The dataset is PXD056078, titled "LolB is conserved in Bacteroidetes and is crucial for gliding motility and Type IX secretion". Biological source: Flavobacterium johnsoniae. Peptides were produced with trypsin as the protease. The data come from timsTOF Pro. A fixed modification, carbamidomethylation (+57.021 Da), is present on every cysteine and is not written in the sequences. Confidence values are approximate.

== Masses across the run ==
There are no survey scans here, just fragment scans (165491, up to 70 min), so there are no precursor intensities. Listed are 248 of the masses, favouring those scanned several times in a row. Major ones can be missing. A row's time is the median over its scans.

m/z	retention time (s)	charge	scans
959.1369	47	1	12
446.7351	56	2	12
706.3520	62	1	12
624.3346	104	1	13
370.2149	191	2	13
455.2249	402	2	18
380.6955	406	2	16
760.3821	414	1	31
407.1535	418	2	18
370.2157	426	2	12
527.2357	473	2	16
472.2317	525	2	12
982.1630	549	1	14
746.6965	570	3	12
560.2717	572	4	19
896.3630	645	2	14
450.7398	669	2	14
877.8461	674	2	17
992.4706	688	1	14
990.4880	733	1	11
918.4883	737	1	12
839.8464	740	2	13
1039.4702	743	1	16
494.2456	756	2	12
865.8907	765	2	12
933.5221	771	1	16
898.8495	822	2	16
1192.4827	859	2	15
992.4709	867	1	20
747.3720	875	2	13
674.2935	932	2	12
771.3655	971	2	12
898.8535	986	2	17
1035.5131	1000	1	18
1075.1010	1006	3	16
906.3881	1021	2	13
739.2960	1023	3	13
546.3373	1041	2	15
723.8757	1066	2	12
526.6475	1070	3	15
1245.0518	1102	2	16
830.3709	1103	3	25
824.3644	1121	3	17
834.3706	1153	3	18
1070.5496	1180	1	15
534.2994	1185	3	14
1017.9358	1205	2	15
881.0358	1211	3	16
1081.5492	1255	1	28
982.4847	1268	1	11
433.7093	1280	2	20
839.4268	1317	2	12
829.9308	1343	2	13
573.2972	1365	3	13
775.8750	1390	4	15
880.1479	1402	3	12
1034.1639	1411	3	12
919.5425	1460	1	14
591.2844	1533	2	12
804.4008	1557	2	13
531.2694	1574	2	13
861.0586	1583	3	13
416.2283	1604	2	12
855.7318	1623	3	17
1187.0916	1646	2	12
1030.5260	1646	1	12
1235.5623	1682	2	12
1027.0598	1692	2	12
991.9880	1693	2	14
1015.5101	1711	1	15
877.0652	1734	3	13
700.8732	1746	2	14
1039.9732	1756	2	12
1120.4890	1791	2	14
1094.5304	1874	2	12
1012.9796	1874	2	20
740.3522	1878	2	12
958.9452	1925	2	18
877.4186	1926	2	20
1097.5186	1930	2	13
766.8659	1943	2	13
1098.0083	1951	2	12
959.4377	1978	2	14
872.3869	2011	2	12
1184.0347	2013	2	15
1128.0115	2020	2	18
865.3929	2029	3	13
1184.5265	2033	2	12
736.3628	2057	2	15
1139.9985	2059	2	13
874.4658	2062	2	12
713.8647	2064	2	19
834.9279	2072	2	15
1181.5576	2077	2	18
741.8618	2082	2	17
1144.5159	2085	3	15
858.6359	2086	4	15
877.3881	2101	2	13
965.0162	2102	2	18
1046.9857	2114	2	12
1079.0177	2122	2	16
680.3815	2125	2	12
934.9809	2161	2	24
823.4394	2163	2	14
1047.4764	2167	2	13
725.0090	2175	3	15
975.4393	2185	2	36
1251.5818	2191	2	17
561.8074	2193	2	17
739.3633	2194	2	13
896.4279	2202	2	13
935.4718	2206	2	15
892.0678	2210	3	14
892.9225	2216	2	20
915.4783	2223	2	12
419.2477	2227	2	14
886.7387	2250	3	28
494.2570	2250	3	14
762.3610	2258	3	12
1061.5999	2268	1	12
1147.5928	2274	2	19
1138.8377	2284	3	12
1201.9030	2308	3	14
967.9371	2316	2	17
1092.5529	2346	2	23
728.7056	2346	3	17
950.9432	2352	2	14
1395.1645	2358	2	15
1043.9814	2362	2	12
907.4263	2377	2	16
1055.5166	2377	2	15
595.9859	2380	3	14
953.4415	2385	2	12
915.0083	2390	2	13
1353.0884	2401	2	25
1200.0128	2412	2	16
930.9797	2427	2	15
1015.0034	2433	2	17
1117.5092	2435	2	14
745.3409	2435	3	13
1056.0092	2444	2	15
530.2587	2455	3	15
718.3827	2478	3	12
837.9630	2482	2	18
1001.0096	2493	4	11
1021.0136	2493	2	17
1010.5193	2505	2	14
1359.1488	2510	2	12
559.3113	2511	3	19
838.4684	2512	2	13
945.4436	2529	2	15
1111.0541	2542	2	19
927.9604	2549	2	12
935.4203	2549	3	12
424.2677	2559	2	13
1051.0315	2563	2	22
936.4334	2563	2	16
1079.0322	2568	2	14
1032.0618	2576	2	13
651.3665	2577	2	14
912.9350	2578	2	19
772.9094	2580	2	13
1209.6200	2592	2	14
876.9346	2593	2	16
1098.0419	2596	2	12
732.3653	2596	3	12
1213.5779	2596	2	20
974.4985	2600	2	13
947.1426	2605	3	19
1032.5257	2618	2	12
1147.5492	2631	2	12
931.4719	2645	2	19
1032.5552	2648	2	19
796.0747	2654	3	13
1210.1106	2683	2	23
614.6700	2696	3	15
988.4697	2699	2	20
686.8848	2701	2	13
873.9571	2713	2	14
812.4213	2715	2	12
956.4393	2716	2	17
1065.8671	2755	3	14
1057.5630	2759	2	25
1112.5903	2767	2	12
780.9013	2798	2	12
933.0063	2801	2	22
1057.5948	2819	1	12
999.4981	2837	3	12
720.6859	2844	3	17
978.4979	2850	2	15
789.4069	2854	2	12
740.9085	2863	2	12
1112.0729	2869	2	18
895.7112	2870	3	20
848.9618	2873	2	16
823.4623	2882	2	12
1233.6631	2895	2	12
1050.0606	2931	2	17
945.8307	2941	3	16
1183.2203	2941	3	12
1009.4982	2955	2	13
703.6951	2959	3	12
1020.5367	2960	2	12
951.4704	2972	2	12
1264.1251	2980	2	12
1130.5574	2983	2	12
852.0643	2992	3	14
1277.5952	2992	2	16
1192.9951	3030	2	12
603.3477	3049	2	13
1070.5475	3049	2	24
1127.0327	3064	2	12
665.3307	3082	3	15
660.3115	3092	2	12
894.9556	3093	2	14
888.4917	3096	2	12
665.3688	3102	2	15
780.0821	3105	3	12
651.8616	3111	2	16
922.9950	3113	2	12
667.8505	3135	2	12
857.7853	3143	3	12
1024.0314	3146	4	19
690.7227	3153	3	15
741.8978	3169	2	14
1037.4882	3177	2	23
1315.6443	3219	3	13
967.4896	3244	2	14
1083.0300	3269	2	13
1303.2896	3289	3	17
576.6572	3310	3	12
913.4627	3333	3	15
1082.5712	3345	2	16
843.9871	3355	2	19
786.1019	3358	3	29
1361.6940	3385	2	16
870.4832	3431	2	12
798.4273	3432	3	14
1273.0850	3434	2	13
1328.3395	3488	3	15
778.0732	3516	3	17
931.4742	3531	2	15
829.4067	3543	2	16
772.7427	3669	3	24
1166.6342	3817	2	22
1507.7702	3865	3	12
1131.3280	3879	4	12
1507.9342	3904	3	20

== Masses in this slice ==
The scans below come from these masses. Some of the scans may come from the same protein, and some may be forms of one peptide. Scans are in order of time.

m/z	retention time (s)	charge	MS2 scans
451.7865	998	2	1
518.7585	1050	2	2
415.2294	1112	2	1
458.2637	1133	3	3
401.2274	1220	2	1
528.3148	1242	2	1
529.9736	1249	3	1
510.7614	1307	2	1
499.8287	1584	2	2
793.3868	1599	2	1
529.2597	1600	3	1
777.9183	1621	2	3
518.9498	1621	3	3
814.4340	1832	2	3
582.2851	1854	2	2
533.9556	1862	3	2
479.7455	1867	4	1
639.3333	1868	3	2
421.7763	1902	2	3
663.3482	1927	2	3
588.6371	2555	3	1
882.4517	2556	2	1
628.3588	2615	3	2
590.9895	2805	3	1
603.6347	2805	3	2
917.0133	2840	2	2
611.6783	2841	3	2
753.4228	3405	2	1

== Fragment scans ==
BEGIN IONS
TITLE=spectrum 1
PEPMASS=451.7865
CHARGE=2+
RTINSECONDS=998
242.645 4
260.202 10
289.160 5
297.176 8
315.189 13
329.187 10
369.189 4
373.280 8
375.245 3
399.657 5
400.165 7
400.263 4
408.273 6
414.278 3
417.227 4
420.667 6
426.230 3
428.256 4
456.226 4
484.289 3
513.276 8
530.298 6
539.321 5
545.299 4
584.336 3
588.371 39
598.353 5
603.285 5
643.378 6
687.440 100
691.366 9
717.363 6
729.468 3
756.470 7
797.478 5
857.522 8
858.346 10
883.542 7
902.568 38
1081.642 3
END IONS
Hits:
- SKVSQILK: secure
Protein: Chaperone protein ClpB (clpB, A5FED1)
Peak assignments: 260.202: y2, 373.280: y3, 408.273: y7++, 513.276: b5-NH3, 530.298: b5, 588.371: y5, 643.378: b6, 687.440: y6, 756.470: b7, 902.568: precursor

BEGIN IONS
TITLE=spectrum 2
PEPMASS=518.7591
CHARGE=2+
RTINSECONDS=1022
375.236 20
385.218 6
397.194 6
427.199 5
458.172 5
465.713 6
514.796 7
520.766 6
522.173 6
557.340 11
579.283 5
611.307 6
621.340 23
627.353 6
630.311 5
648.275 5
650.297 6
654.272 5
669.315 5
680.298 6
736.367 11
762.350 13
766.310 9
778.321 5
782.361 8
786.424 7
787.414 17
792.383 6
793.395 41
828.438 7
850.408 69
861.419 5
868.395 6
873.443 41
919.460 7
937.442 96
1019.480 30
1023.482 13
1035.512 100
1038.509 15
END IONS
Hits:
- VSGGDVM[Oxidation]LSR: secure
Protein: Chaperone protein ClpB (clpB, A5FED1)
Peak assignments: 375.236: y3, 397.194: y7++, 557.340: y5-CH4SO, 621.340: y5, 736.367: y6, 793.395: y7, 850.408: y8, 873.443: y9-CH4SO, 937.442: y9

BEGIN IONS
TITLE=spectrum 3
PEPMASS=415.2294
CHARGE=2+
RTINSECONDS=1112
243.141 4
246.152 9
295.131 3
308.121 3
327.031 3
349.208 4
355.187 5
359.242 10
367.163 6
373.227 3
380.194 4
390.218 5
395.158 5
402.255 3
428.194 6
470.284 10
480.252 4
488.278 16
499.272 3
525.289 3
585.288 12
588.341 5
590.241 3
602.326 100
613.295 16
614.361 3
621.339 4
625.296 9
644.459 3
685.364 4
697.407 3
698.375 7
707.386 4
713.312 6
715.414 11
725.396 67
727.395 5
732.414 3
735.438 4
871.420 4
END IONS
Hits:
- NLNELAR: secure
Protein: Chaperone protein ClpB (clpB, A5FED1)
Peak assignments: 246.152: y2, 349.208: y6-H2O++, 359.242: y3, 488.278: y4, 585.288: y5-NH3, 602.326: y5, 697.407: y6-H2O, 698.375: y6-NH3, 715.414: y6

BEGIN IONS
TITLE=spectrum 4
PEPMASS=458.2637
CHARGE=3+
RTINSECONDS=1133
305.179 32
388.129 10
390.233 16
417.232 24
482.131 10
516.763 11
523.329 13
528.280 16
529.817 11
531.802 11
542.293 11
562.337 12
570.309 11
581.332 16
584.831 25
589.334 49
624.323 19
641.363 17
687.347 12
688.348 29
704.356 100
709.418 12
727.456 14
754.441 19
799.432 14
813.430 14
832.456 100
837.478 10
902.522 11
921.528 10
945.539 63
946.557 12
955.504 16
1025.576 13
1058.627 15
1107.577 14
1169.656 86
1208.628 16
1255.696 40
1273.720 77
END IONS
Hits:
- VSQILKDQGVTGK: secure
Protein: Chaperone protein ClpB (clpB, A5FED1)
Peak assignments: 305.179: y3, 523.329: b5-H2O, 529.817: y10++, 589.334: y6, 704.356: y7, 832.456: y8, 945.539: y9, 1058.627: y10, 1169.656: b11, 1255.696: y12-H2O, 1273.720: y12

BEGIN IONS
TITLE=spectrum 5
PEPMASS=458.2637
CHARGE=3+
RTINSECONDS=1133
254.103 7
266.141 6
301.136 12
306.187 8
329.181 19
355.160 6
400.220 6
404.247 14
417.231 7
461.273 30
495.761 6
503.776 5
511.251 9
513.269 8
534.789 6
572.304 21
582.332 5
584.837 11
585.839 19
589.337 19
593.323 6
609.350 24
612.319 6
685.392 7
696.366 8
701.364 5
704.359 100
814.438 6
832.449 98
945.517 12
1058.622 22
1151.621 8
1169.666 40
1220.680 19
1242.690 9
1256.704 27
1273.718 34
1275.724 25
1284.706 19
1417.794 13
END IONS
The same precursor as scan 4 and at about the same time. Shared peaks include that scan's b11, y6, y7, y8, y10 and y12.
Hits:
- VSQILKDQGVTGK: secure
Protein: Chaperone protein ClpB (clpB, A5FED1)
Peak assignments: 329.181: int. SQI, 404.247: y4, 461.273: y5, 572.304: y6-NH3, 584.837: y11-H2O++, 589.337: y6, 704.359: y7, 814.438: y8-H2O, 832.449: y8, 1058.622: y10, 1151.621: b11-H2O, 1169.666: b11, 1256.704: y12-NH3, 1273.718: y12

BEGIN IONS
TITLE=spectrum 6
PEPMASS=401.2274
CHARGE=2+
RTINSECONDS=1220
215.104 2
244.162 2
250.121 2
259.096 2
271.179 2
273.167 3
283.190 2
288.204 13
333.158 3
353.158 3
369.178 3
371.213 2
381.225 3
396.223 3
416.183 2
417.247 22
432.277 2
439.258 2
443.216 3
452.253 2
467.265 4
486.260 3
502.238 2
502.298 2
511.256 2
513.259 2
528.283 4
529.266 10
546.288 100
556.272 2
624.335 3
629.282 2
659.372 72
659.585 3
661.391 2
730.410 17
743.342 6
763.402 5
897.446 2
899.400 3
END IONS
Hits:
- AAIEELR: secure
Protein: Chaperone protein ClpB (clpB, A5FED1)
Peak assignments: 271.179: y2-NH3, 288.204: y2, 417.247: y3, 443.216: int. AIEE, 528.283: y4-H2O, 529.266: y4-NH3, 546.288: y4, 659.372: y5, 730.410: y6

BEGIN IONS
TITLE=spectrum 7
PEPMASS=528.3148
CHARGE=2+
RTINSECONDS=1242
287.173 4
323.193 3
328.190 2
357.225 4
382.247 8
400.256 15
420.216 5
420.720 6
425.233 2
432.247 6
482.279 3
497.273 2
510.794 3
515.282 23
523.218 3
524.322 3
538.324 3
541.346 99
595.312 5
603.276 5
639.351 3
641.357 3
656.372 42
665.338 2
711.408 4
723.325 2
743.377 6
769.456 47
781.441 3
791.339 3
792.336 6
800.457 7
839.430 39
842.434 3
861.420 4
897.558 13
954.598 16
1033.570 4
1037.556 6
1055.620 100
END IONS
Hits:
- TGKLDPVIGR: secure
Protein: Chaperone protein ClpB (clpB, A5FED1)
Peak assignments: 287.173: b3, 382.247: b4-H2O, 400.256: b4, 432.247: b9-H2O++, 497.273: b5-H2O, 515.282: b5, 524.322: y5-NH3, 541.346: y5, 595.312: b6-NH3, 639.351: y6-NH3, 656.372: y6, 711.408: b7, 769.456: y7, 897.558: y8, 1055.620: precursor

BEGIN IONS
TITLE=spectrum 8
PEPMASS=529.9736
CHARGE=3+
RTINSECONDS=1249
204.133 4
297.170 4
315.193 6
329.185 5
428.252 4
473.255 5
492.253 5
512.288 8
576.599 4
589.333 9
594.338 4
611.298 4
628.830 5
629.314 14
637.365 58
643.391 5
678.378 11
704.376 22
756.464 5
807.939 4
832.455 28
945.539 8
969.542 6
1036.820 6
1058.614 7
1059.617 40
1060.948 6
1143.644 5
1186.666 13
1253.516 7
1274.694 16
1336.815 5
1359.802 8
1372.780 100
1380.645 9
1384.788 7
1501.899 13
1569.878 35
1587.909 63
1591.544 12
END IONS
Compared with scan 4, the neutral mass is about 215.13 Da heavier. Recurring here: that scan's y6, y8, y9 and y10. Shifted by that mass: that scan's b11 to 1384.788 (b13 here).
Hits:
- SKVSQILKDQGVTGK: secure
Protein: Chaperone protein ClpB (clpB, A5FED1)
Peak assignments: 204.133: y2, 329.185: int. SQI, 428.252: int. VSQI, 512.288: b5-H2O, 589.333: y6, 637.365: y12++, 678.378: y13-NH3++, 756.464: b7, 832.455: y8, 945.539: y9, 1058.614: y10, 1186.666: y11, 1372.780: y13, 1384.788: b13, 1587.909: precursor

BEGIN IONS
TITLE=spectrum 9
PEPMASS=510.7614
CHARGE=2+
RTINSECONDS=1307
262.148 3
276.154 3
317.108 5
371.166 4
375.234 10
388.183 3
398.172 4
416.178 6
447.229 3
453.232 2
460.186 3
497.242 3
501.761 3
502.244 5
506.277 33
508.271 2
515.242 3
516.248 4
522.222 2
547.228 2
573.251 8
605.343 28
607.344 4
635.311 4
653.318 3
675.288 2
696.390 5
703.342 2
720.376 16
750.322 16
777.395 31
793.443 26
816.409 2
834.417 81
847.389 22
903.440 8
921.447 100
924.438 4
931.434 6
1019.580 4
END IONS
Against scan 2, this peptide measures about 16.00 Da lighter. Recurring here: scan 2's y3. Shifted by that mass: scan 2's y5 to 605.343, y6 to 720.376, y7 to 777.395, y8 to 834.417, y9 to 921.447.
Hits:
- VSGGDVMLSR: secure
Protein: Chaperone protein ClpB (clpB, A5FED1)
Peak assignments: 262.148: y2, 317.108: int. SGGD, 375.234: y3, 388.183: a5, 398.172: b5-H2O, 416.178: b5, 497.242: b6-H2O, 501.761: precursor-H2O++, 502.244: precursor-NH3++, 506.277: y4, 515.242: b6, 605.343: y5, 703.342: y6-NH3, 720.376: y6, 777.395: y7, 816.409: y8-H2O, 834.417: y8, 903.440: y9-H2O, 921.447: y9

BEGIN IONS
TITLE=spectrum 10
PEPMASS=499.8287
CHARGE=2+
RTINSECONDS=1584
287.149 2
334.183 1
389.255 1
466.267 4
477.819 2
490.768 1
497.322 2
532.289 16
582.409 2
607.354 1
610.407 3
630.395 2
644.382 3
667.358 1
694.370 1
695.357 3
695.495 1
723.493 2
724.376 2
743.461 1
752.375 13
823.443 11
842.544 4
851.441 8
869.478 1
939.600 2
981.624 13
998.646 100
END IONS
Hits:
- RVLQILTR: probable
Protein: Chaperone protein ClpB (clpB, A5FED1)
Peak assignments: 389.255: y3, 497.322: b4, 582.409: a5, 610.407: b5, 630.395: y5, 695.495: a6, 723.493: b6, 842.544: y7, 998.646: precursor

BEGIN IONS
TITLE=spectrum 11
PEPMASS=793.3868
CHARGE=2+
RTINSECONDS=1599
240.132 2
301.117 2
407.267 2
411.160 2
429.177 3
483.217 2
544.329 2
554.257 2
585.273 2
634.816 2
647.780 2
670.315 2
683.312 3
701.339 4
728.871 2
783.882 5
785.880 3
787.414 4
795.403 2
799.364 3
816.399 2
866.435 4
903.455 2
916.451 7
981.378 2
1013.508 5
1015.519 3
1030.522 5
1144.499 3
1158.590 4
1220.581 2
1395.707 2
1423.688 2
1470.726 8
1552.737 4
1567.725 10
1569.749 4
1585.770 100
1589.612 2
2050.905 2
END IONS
Hits:
- N[Deamidated]GQQQIENEHIFK: probable
Protein: Chaperone protein ClpB (clpB, A5FED1)
Peak assignments: 301.117: b3, 407.267: y3, 411.160: b4-H2O, 429.177: b4, 544.329: y4, 634.816: y10-NH3++, 670.315: b6, 787.414: y6, 799.364: b7, 916.451: y7, 1395.707: y11-H2O, 1470.726: y12, 1585.770: precursor

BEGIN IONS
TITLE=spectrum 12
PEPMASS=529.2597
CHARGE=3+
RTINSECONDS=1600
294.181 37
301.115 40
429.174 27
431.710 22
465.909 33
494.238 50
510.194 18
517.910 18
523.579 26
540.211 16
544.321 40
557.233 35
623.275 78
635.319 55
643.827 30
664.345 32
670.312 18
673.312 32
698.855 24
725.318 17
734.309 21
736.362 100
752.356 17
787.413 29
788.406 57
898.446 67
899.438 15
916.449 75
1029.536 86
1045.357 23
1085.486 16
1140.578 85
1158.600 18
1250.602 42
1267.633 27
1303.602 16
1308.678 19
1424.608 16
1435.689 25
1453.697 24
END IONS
Hits:
- N[Deamidated]GQQQIENEHIFK: uncertain
- NGQ[Deamidated]QQIENEHIFK: uncertain
- NGQQ[Deamidated]QIENEHIFK: outside chance
Protein: Chaperone protein ClpB (clpB, A5FED1)
Peak assignments under the best match: 294.181: y2, 301.115: b3, 429.174: b4, 494.238: int. NEHI, 510.194: int. ENEH, 523.579: precursor-NH3+++, 540.211: b5-NH3, 544.321: y4, 557.233: b5, 670.312: b6, 698.855: y11-NH3++, 787.413: y6, 898.446: y7-H2O, 899.438: y7-NH3, 916.449: y7, 1029.536: y8, 1140.578: y9-NH3, 1267.633: y10-H2O, 1453.697: y12-NH3

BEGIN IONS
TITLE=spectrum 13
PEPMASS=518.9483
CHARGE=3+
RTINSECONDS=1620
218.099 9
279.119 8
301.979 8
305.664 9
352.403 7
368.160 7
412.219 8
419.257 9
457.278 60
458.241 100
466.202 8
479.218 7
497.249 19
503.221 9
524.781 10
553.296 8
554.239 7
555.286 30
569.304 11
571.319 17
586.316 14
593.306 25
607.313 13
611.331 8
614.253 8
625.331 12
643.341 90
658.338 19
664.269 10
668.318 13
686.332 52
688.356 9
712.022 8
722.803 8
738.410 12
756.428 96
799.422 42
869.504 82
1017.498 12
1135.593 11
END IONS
Hits:
- TKNNPMLIGEPGVGK: secure
Protein: Chaperone protein ClpB (clpB, A5FED1)
Peak assignments: 457.278: y5, 458.241: b4, 555.286: b5, 569.304: y6-NH3, 586.316: y6, 625.331: y7-H2O, 643.341: y7, 658.338: a6, 668.318: b6-H2O, 686.332: b6, 738.410: y8-H2O, 756.428: y8, 799.422: b7, 869.504: y9

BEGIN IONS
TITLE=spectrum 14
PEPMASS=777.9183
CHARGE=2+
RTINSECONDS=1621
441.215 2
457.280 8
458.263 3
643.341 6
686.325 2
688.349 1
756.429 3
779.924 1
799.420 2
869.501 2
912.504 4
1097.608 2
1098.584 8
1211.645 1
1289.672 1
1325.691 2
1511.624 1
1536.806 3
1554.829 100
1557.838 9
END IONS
Same neutral mass as scan 13, in a different charge state and at about the same time. Recurring here: scan 13's b6, b7, y5, y7, y8 and y9.
Hits:
- TKNNPMLIGEPGVGK: secure
Protein: Chaperone protein ClpB (clpB, A5FED1)
Peak assignments: 441.215: b4-NH3, 457.280: y5, 643.341: y7, 686.325: b6, 756.429: y8, 799.420: b7, 869.501: y9, 912.504: b8, 1097.608: y11, 1211.645: y12, 1325.691: y13, 1554.829: precursor

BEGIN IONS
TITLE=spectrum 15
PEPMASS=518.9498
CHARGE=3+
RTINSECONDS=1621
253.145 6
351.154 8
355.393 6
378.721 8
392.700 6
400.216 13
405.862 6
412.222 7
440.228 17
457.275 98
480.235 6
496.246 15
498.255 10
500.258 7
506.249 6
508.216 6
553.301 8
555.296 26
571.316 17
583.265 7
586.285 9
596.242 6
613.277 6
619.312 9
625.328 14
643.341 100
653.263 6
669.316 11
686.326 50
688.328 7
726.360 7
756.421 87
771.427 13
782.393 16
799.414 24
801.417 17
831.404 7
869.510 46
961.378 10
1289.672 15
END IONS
The same precursor as scan 13 and at about the same time. Recurring here: that scan's b5, b6, b7, y5, y7, y8 and y9.
Hits:
- TKNNPMLIGEPGVGK: probable
Protein: Chaperone protein ClpB (clpB, A5FED1)
Peak assignments: 378.721: y8++, 400.216: b7++, 440.228: b4-H2O, 457.275: y5, 555.296: b5, 625.328: y7-H2O, 643.341: y7, 686.326: b6, 756.421: y8, 782.393: b7-NH3, 799.414: b7, 869.510: y9

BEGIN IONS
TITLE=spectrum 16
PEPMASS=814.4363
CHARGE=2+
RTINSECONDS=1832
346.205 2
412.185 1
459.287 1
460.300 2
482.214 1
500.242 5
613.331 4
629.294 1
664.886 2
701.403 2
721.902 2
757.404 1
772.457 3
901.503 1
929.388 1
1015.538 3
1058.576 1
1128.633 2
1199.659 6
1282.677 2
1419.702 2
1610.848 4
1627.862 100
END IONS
Hits:
- DANKALNEAEIIAQK: secure
Protein: Chaperone protein ClpB (clpB, A5FED1)
Peak assignments: 346.205: y3, 412.185: b4-NH3, 459.287: y4, 500.242: b5, 613.331: b6, 772.457: y7, 901.503: y8, 1015.538: y9, 1128.633: y10, 1199.659: y11, 1282.677: b12, 1627.862: precursor

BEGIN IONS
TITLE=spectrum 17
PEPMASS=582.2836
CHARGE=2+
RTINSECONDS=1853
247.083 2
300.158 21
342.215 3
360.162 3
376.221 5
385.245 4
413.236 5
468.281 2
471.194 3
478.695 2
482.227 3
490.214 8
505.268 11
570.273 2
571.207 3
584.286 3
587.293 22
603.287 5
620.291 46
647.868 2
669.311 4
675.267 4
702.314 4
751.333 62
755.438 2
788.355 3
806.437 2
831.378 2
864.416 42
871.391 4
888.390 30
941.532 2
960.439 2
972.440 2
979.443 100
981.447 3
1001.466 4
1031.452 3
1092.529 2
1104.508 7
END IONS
Hits:
- AIDLMDEAASK: secure
Protein: Chaperone protein ClpB (clpB, A5FED1)
Peak assignments: 300.158: b3, 360.162: int. DLM, 376.221: y4, 505.268: y5, 620.291: y6, 751.333: y7, 788.355: b7, 864.416: y8, 979.443: y9, 1092.529: y10

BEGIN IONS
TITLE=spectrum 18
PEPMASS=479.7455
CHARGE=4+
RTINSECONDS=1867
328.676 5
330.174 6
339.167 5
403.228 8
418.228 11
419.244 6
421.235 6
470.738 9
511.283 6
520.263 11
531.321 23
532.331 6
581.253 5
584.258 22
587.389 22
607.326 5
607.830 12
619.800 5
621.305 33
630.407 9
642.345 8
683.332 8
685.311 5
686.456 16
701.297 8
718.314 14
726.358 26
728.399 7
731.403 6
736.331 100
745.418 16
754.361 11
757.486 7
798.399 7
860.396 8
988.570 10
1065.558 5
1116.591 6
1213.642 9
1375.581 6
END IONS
Hits:
- MEINSKPEELDVLDRK: probable
Protein: Chaperone protein ClpB (clpB, A5FED1)
Peak assignments: 531.321: y4, 607.326: y10++, 728.399: y6-NH3, 745.418: y6, 1116.591: y9, 1213.642: y10
Likely interfering peptide: RHPEYAVSVLLR, charge 3, m/z 480.61; its peaks: 520.263: b4, 587.389: y5, 686.456: y6, 754.361: b6

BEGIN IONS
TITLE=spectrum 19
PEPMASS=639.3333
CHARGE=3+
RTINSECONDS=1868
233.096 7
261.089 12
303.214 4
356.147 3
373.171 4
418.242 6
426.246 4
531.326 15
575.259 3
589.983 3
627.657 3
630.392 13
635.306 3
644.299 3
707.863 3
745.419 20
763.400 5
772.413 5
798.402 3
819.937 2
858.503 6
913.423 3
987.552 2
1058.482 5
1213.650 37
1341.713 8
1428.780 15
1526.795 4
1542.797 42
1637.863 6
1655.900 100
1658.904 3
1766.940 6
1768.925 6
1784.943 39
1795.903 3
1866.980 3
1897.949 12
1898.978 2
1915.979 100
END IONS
The same neutral mass as scan 18, in a different charge state and at about the same time. Shared peaks include that scan's y4, y6 and y10.
Hits:
- MEINSKPEELDVLDRK: secure
Protein: Chaperone protein ClpB (clpB, A5FED1)
Peak assignments: 233.096: a2, 261.089: b2, 303.214: y2, 356.147: int. PEE, 418.242: y3, 531.326: y4, 575.259: b5, 630.392: y5, 745.419: y6, 763.400: y13-NH3++, 819.937: y14-NH3++, 858.503: y7, 987.552: y8, 1058.482: b9, 1213.650: y10, 1341.713: y11, 1428.780: y12, 1542.797: y13, 1637.863: y14-H2O, 1655.900: y14, 1766.940: y15-H2O, 1784.943: y15, 1915.979: precursor

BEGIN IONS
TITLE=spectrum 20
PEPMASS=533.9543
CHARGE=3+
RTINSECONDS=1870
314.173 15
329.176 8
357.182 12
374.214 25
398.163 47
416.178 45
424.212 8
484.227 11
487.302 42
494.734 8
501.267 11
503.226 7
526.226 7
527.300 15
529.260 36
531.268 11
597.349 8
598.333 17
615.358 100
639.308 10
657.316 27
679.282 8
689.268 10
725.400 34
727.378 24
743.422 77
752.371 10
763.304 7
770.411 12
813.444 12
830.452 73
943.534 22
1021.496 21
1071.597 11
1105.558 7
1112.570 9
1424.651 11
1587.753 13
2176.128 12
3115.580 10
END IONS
Hits:
- SQEAIQLSQQLAQR: secure
Protein: Chaperone protein ClpB (clpB, A5FED1)
Peak assignments: 314.173: int. EAI, 357.182: y3-NH3, 374.214: y3, 398.163: b4-H2O, 416.178: b4, 487.302: y4, 501.267: a5, 527.300: y9-H2O++, 529.260: b5, 598.333: y5-NH3, 615.358: y5, 639.308: b6-H2O, 657.316: b6, 743.422: y6, 770.411: b7, 830.452: y7, 943.534: y8, 1071.597: y9

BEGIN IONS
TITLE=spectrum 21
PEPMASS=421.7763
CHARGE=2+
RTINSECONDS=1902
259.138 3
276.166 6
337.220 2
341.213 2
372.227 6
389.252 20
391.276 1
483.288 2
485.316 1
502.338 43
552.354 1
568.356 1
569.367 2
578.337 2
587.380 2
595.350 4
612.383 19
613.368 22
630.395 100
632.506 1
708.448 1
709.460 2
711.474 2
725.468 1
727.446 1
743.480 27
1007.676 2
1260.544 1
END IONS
Hits:
- VLQILTR: secure
Protein: Chaperone protein ClpB (clpB, A5FED1)
Peak assignments: 259.138: y2-NH3, 276.166: y2, 372.227: y3-NH3, 389.252: y3, 485.316: y4-NH3, 502.338: y4, 612.383: y5-H2O, 613.368: y5-NH3, 630.395: y5, 725.468: y6-H2O, 743.480: y6

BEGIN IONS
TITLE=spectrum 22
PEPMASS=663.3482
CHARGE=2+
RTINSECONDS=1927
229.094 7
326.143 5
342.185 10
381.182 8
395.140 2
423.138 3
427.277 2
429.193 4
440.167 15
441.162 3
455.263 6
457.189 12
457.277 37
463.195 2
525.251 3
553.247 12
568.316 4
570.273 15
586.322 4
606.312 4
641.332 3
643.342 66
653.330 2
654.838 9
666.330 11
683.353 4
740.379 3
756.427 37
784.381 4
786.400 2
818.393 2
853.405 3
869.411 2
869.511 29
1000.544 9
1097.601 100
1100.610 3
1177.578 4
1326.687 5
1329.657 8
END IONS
Compared with scan 14, the neutral mass is about 229.14 Da lighter. The peaks in common include that scan's y5, y7, y8, y9 and y11. Shifted by that mass: scan 14's b6 to 457.189 (b4 here), b7 to 570.273 (b5 here), b8 to 683.353 (b6 here).
Hits:
- NNPMLIGEPGVGK: secure
Protein: Chaperone protein ClpB (clpB, A5FED1)
Peak assignments: 229.094: b2, 326.143: b3, 342.185: int. PML, 429.193: a4, 440.167: b4-NH3, 457.189: b4, 457.277: y5, 553.247: b5-NH3, 568.316: y6-H2O, 570.273: b5, 586.322: y6, 641.332: int. PMLIGE, 643.342: y7, 654.838: precursor-NH3++, 666.330: b6-NH3, 683.353: b6, 740.379: b7, 756.427: y8, 869.411: b8, 869.511: y9, 1000.544: y10, 1097.601: y11

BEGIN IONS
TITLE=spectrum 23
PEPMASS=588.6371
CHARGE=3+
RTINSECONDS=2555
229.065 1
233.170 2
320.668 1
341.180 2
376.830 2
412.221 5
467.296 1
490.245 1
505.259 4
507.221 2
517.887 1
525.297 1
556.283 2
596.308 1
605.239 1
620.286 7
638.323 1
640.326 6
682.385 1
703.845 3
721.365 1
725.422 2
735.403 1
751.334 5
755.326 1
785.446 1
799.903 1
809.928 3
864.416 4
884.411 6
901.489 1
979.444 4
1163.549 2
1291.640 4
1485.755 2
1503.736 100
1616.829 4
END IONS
Compared with scan 17, this peptide measures about 600.34 Da heavier. Shared peaks include that scan's y5, y6, y7, y8 and y9.
Hits:
- FLPDKAIDLMDEAASK: secure
Protein: Chaperone protein ClpB (clpB, A5FED1)
Peak assignments: 341.180: int. PDK, 412.221: int. PDKA, 505.259: y5, 620.286: y6, 640.326: int. PDKAID, 703.845: y13++, 721.365: b13-H2O++, 751.334: y7, 785.446: b7, 799.903: y15-H2O++, 864.416: y8, 979.444: y9, 1163.549: y11, 1291.640: y12, 1485.755: y14-H2O, 1503.736: y14, 1616.829: y15

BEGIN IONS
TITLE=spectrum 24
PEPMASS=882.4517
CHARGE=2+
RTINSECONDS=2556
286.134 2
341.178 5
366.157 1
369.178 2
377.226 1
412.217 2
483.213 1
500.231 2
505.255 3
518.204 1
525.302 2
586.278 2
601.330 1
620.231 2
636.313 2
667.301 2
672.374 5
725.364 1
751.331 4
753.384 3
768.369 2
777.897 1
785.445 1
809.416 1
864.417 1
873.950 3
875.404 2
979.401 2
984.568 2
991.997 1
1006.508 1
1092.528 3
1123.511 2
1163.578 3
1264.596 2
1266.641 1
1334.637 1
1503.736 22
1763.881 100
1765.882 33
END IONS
Same neutral mass as scan 23, at another charge and at about the same time. Recurring here: that scan's b7, y5, y7, y8 and y14.
Hits:
- FLPDKAIDLMDEAASK: probable
Protein: Chaperone protein ClpB (clpB, A5FED1)
Peak assignments: 505.255: y5, 601.330: b5, 672.374: b6, 751.331: y7, 785.445: b7, 864.417: y8, 873.950: precursor-NH3++, 1092.528: y10, 1163.578: y11, 1503.736: y14

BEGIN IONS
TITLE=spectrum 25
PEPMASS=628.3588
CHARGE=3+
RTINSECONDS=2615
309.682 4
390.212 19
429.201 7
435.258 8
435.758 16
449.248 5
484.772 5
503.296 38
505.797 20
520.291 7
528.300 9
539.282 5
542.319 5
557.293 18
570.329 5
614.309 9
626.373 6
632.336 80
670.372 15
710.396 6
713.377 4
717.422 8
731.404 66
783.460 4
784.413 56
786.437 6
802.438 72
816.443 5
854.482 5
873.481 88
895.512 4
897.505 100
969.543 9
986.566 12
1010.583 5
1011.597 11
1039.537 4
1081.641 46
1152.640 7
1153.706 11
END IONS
Hits:
- VQIKDEAIIAAVELSQR: secure
Protein: Chaperone protein ClpB (clpB, A5FED1)
Peak assignments: 390.212: y3, 429.201: int. DEAI, 449.248: b8++, 484.772: y9-H2O++, 503.296: y4, 505.797: b9++, 626.373: b12++, 632.336: y5, 713.377: b6, 731.404: y6, 784.413: b7, 802.438: y7, 873.481: y8, 897.505: b8, 969.543: y9-NH3, 986.566: y9, 1010.583: b9, 1081.641: b10, 1152.640: b11

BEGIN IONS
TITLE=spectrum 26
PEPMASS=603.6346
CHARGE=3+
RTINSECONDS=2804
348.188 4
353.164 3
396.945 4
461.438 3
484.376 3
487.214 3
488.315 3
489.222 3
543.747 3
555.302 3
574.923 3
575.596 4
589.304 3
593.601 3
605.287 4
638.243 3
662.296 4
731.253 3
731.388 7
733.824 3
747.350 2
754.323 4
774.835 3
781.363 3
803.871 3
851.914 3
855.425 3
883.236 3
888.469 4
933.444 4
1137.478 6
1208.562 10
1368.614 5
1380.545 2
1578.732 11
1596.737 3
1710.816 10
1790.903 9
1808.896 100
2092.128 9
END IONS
Hits:
- VLIDEPDTESAISILR with a calcium ion in place of two protons (+37.947 Da) (unlocalised): outside chance
Protein: Chaperone protein ClpB (clpB, A5FED1), if the peptide is right
Peak assignments: 488.315: y4, 733.824: y13-NH3++, 855.425: y15++, 1137.478: b10, 1368.614: y12, 1578.732: y14-H2O, 1596.737: y14, 1808.896: precursor

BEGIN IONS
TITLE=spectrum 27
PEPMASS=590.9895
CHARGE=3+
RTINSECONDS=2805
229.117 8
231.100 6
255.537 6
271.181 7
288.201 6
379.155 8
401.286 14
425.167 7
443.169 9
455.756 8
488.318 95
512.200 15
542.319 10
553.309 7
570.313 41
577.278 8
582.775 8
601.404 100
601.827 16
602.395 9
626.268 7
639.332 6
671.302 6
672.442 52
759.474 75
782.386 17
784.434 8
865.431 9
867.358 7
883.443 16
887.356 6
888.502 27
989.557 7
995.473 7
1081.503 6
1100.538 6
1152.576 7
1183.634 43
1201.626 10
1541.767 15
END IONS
Hits:
- VLIDEPDTESAISILR: secure
Protein: Chaperone protein ClpB (clpB, A5FED1)
Peak assignments: 229.117: int. ID, 271.181: y2-NH3, 288.201: y2, 401.286: y3, 488.318: y4, 542.319: a5, 570.313: b5, 601.404: y5, 672.442: y6, 759.474: y7, 782.386: b7, 865.431: b8-H2O, 883.443: b8, 888.502: y8, 989.557: y9, 1081.503: b10-H2O, 1183.634: y11-H2O, 1201.626: y11, 1541.767: y14-NH3

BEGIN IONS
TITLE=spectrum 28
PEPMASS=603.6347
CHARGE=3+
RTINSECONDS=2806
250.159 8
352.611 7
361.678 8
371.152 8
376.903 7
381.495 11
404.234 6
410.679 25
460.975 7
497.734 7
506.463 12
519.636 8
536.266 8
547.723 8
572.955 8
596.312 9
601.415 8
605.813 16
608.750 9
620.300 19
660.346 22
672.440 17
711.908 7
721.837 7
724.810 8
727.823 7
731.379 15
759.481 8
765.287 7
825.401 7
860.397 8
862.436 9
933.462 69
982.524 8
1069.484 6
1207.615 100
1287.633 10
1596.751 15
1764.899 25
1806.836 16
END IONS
Hits:
- VLIDEPDTESAISILR with a potassium ion in place of a proton (+37.956 Da); the site is not settled: uncertain
Protein: Chaperone protein ClpB (clpB, A5FED1), if the peptide is right
Peak assignments: 601.415: y5, 620.300: y11++, 672.440: y6, 759.481: y7, 1596.751: y14

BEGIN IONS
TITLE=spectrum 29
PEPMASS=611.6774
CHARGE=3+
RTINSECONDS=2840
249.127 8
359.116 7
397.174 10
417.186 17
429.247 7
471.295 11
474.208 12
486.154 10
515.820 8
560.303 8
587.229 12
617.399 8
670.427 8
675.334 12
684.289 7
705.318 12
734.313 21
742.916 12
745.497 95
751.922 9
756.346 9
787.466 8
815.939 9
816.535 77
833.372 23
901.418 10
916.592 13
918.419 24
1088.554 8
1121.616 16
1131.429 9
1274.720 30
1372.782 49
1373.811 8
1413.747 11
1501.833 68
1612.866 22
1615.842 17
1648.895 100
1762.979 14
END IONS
Hits:
- AIFEVDENVAPFILKK: secure
Protein: Chaperone protein ClpB (clpB, A5FED1)
Peak assignments: 429.247: int. APFI, 471.295: int. PFIL, 560.303: b5, 675.334: b6, 745.497: y6, 815.939: y14-H2O++, 816.535: y7, 918.419: b8, 1372.782: y12, 1501.833: y13, 1648.895: y14

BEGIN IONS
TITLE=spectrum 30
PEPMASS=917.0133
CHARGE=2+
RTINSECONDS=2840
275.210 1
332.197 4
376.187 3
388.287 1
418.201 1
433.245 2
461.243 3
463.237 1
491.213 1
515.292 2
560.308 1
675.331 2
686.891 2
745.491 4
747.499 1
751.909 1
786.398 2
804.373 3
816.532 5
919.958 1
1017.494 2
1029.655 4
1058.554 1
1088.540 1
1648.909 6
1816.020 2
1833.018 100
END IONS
The same neutral mass as scan 29, at another charge and at about the same time. Shared peaks include that scan's b5, b6, y6, y7 and y14.
Hits:
- AIFEVDENVAPFILKK: secure
Protein: Chaperone protein ClpB (clpB, A5FED1)
Peak assignments: 275.210: y2, 332.197: b3, 376.187: int. FEV, 388.287: y3, 433.245: a4, 461.243: b4, 491.213: int. FEVD, 560.308: b5, 675.331: b6, 686.891: y12++, 745.491: y6, 804.373: b7, 816.532: y7, 1017.494: b9, 1029.655: y9, 1088.540: b10, 1648.909: y14, 1833.018: precursor

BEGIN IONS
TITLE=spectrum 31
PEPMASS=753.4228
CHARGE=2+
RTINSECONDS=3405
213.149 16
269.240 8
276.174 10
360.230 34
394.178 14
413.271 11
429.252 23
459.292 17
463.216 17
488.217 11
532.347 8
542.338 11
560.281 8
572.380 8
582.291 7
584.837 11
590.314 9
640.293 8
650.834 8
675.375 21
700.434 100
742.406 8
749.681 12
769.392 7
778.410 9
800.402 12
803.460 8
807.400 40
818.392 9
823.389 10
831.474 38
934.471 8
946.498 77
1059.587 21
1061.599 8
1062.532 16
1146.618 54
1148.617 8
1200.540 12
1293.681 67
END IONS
Hits:
- IVFSLDMGALIAGAK: secure
Protein: Chaperone protein ClpB (clpB, A5FED1)
Peak assignments: 360.230: b3, 429.252: b4-H2O, 459.292: y5, 463.216: int. FSLD, 542.338: b5-H2O, 572.380: y6, 675.375: b6, 700.434: y8, 831.474: y9, 934.471: b9, 946.498: y10, 1059.587: y11, 1146.618: y12, 1293.681: y13

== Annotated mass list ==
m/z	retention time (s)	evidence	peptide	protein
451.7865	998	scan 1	SKVSQILK	clpB
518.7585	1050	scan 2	VSGGDVM[Oxidation]LSR	clpB
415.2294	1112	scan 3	NLNELAR	clpB
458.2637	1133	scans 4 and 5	VSQILKDQGVTGK	clpB
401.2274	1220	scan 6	AAIEELR	clpB
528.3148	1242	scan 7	TGKLDPVIGR	clpB
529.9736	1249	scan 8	SKVSQILKDQGVTGK	clpB
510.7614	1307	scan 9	VSGGDVMLSR	clpB
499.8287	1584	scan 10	RVLQILTR	clpB
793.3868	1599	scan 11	N[Deamidated]GQQQIENEHIFK	clpB
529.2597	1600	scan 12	N[Deamidated]GQQQIENEHIFK (site uncertain)	clpB
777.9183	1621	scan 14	TKNNPMLIGEPGVGK	clpB
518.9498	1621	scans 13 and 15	TKNNPMLIGEPGVGK	clpB
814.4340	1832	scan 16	DANKALNEAEIIAQK	clpB
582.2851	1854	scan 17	AIDLMDEAASK	clpB
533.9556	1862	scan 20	SQEAIQLSQQLAQR	clpB
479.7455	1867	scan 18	MEINSKPEELDVLDRK	clpB
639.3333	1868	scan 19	MEINSKPEELDVLDRK	clpB
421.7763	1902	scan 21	VLQILTR	clpB
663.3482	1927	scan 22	NNPMLIGEPGVGK	clpB
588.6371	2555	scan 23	FLPDKAIDLMDEAASK	clpB
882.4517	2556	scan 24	FLPDKAIDLMDEAASK	clpB
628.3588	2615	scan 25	VQIKDEAIIAAVELSQR	clpB
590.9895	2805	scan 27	VLIDEPDTESAISILR	clpB
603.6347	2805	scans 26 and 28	VLIDEPDTESAISILR with a potassium ion in place of a proton (+37.956 Da) (unlocalised) (only a guess)	clpB, if the peptide is right
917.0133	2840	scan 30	AIFEVDENVAPFILKK	clpB
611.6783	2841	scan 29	AIFEVDENVAPFILKK	clpB
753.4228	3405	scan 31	IVFSLDMGALIAGAK	clpB

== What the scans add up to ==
- Scans 1, 2, 3, 4, 5, 6, 7, 8, 9, 10, 11, 12, 13, 14, 15, 16, 17, 18, 19, 20, 21, 22, 23, 24, 25, 27, 29, 30 and 31: 21 peptides of Chaperone protein ClpB (clpB, A5FED1). These scans cover residues 10-52, 74-98, 118-132, 136-142, 165-181, 187-194, 196-210, 234-248, 334-349, 361-377, 383-398 and 401-416 of its 867 residues. Scans 26 and 28 may belong here too.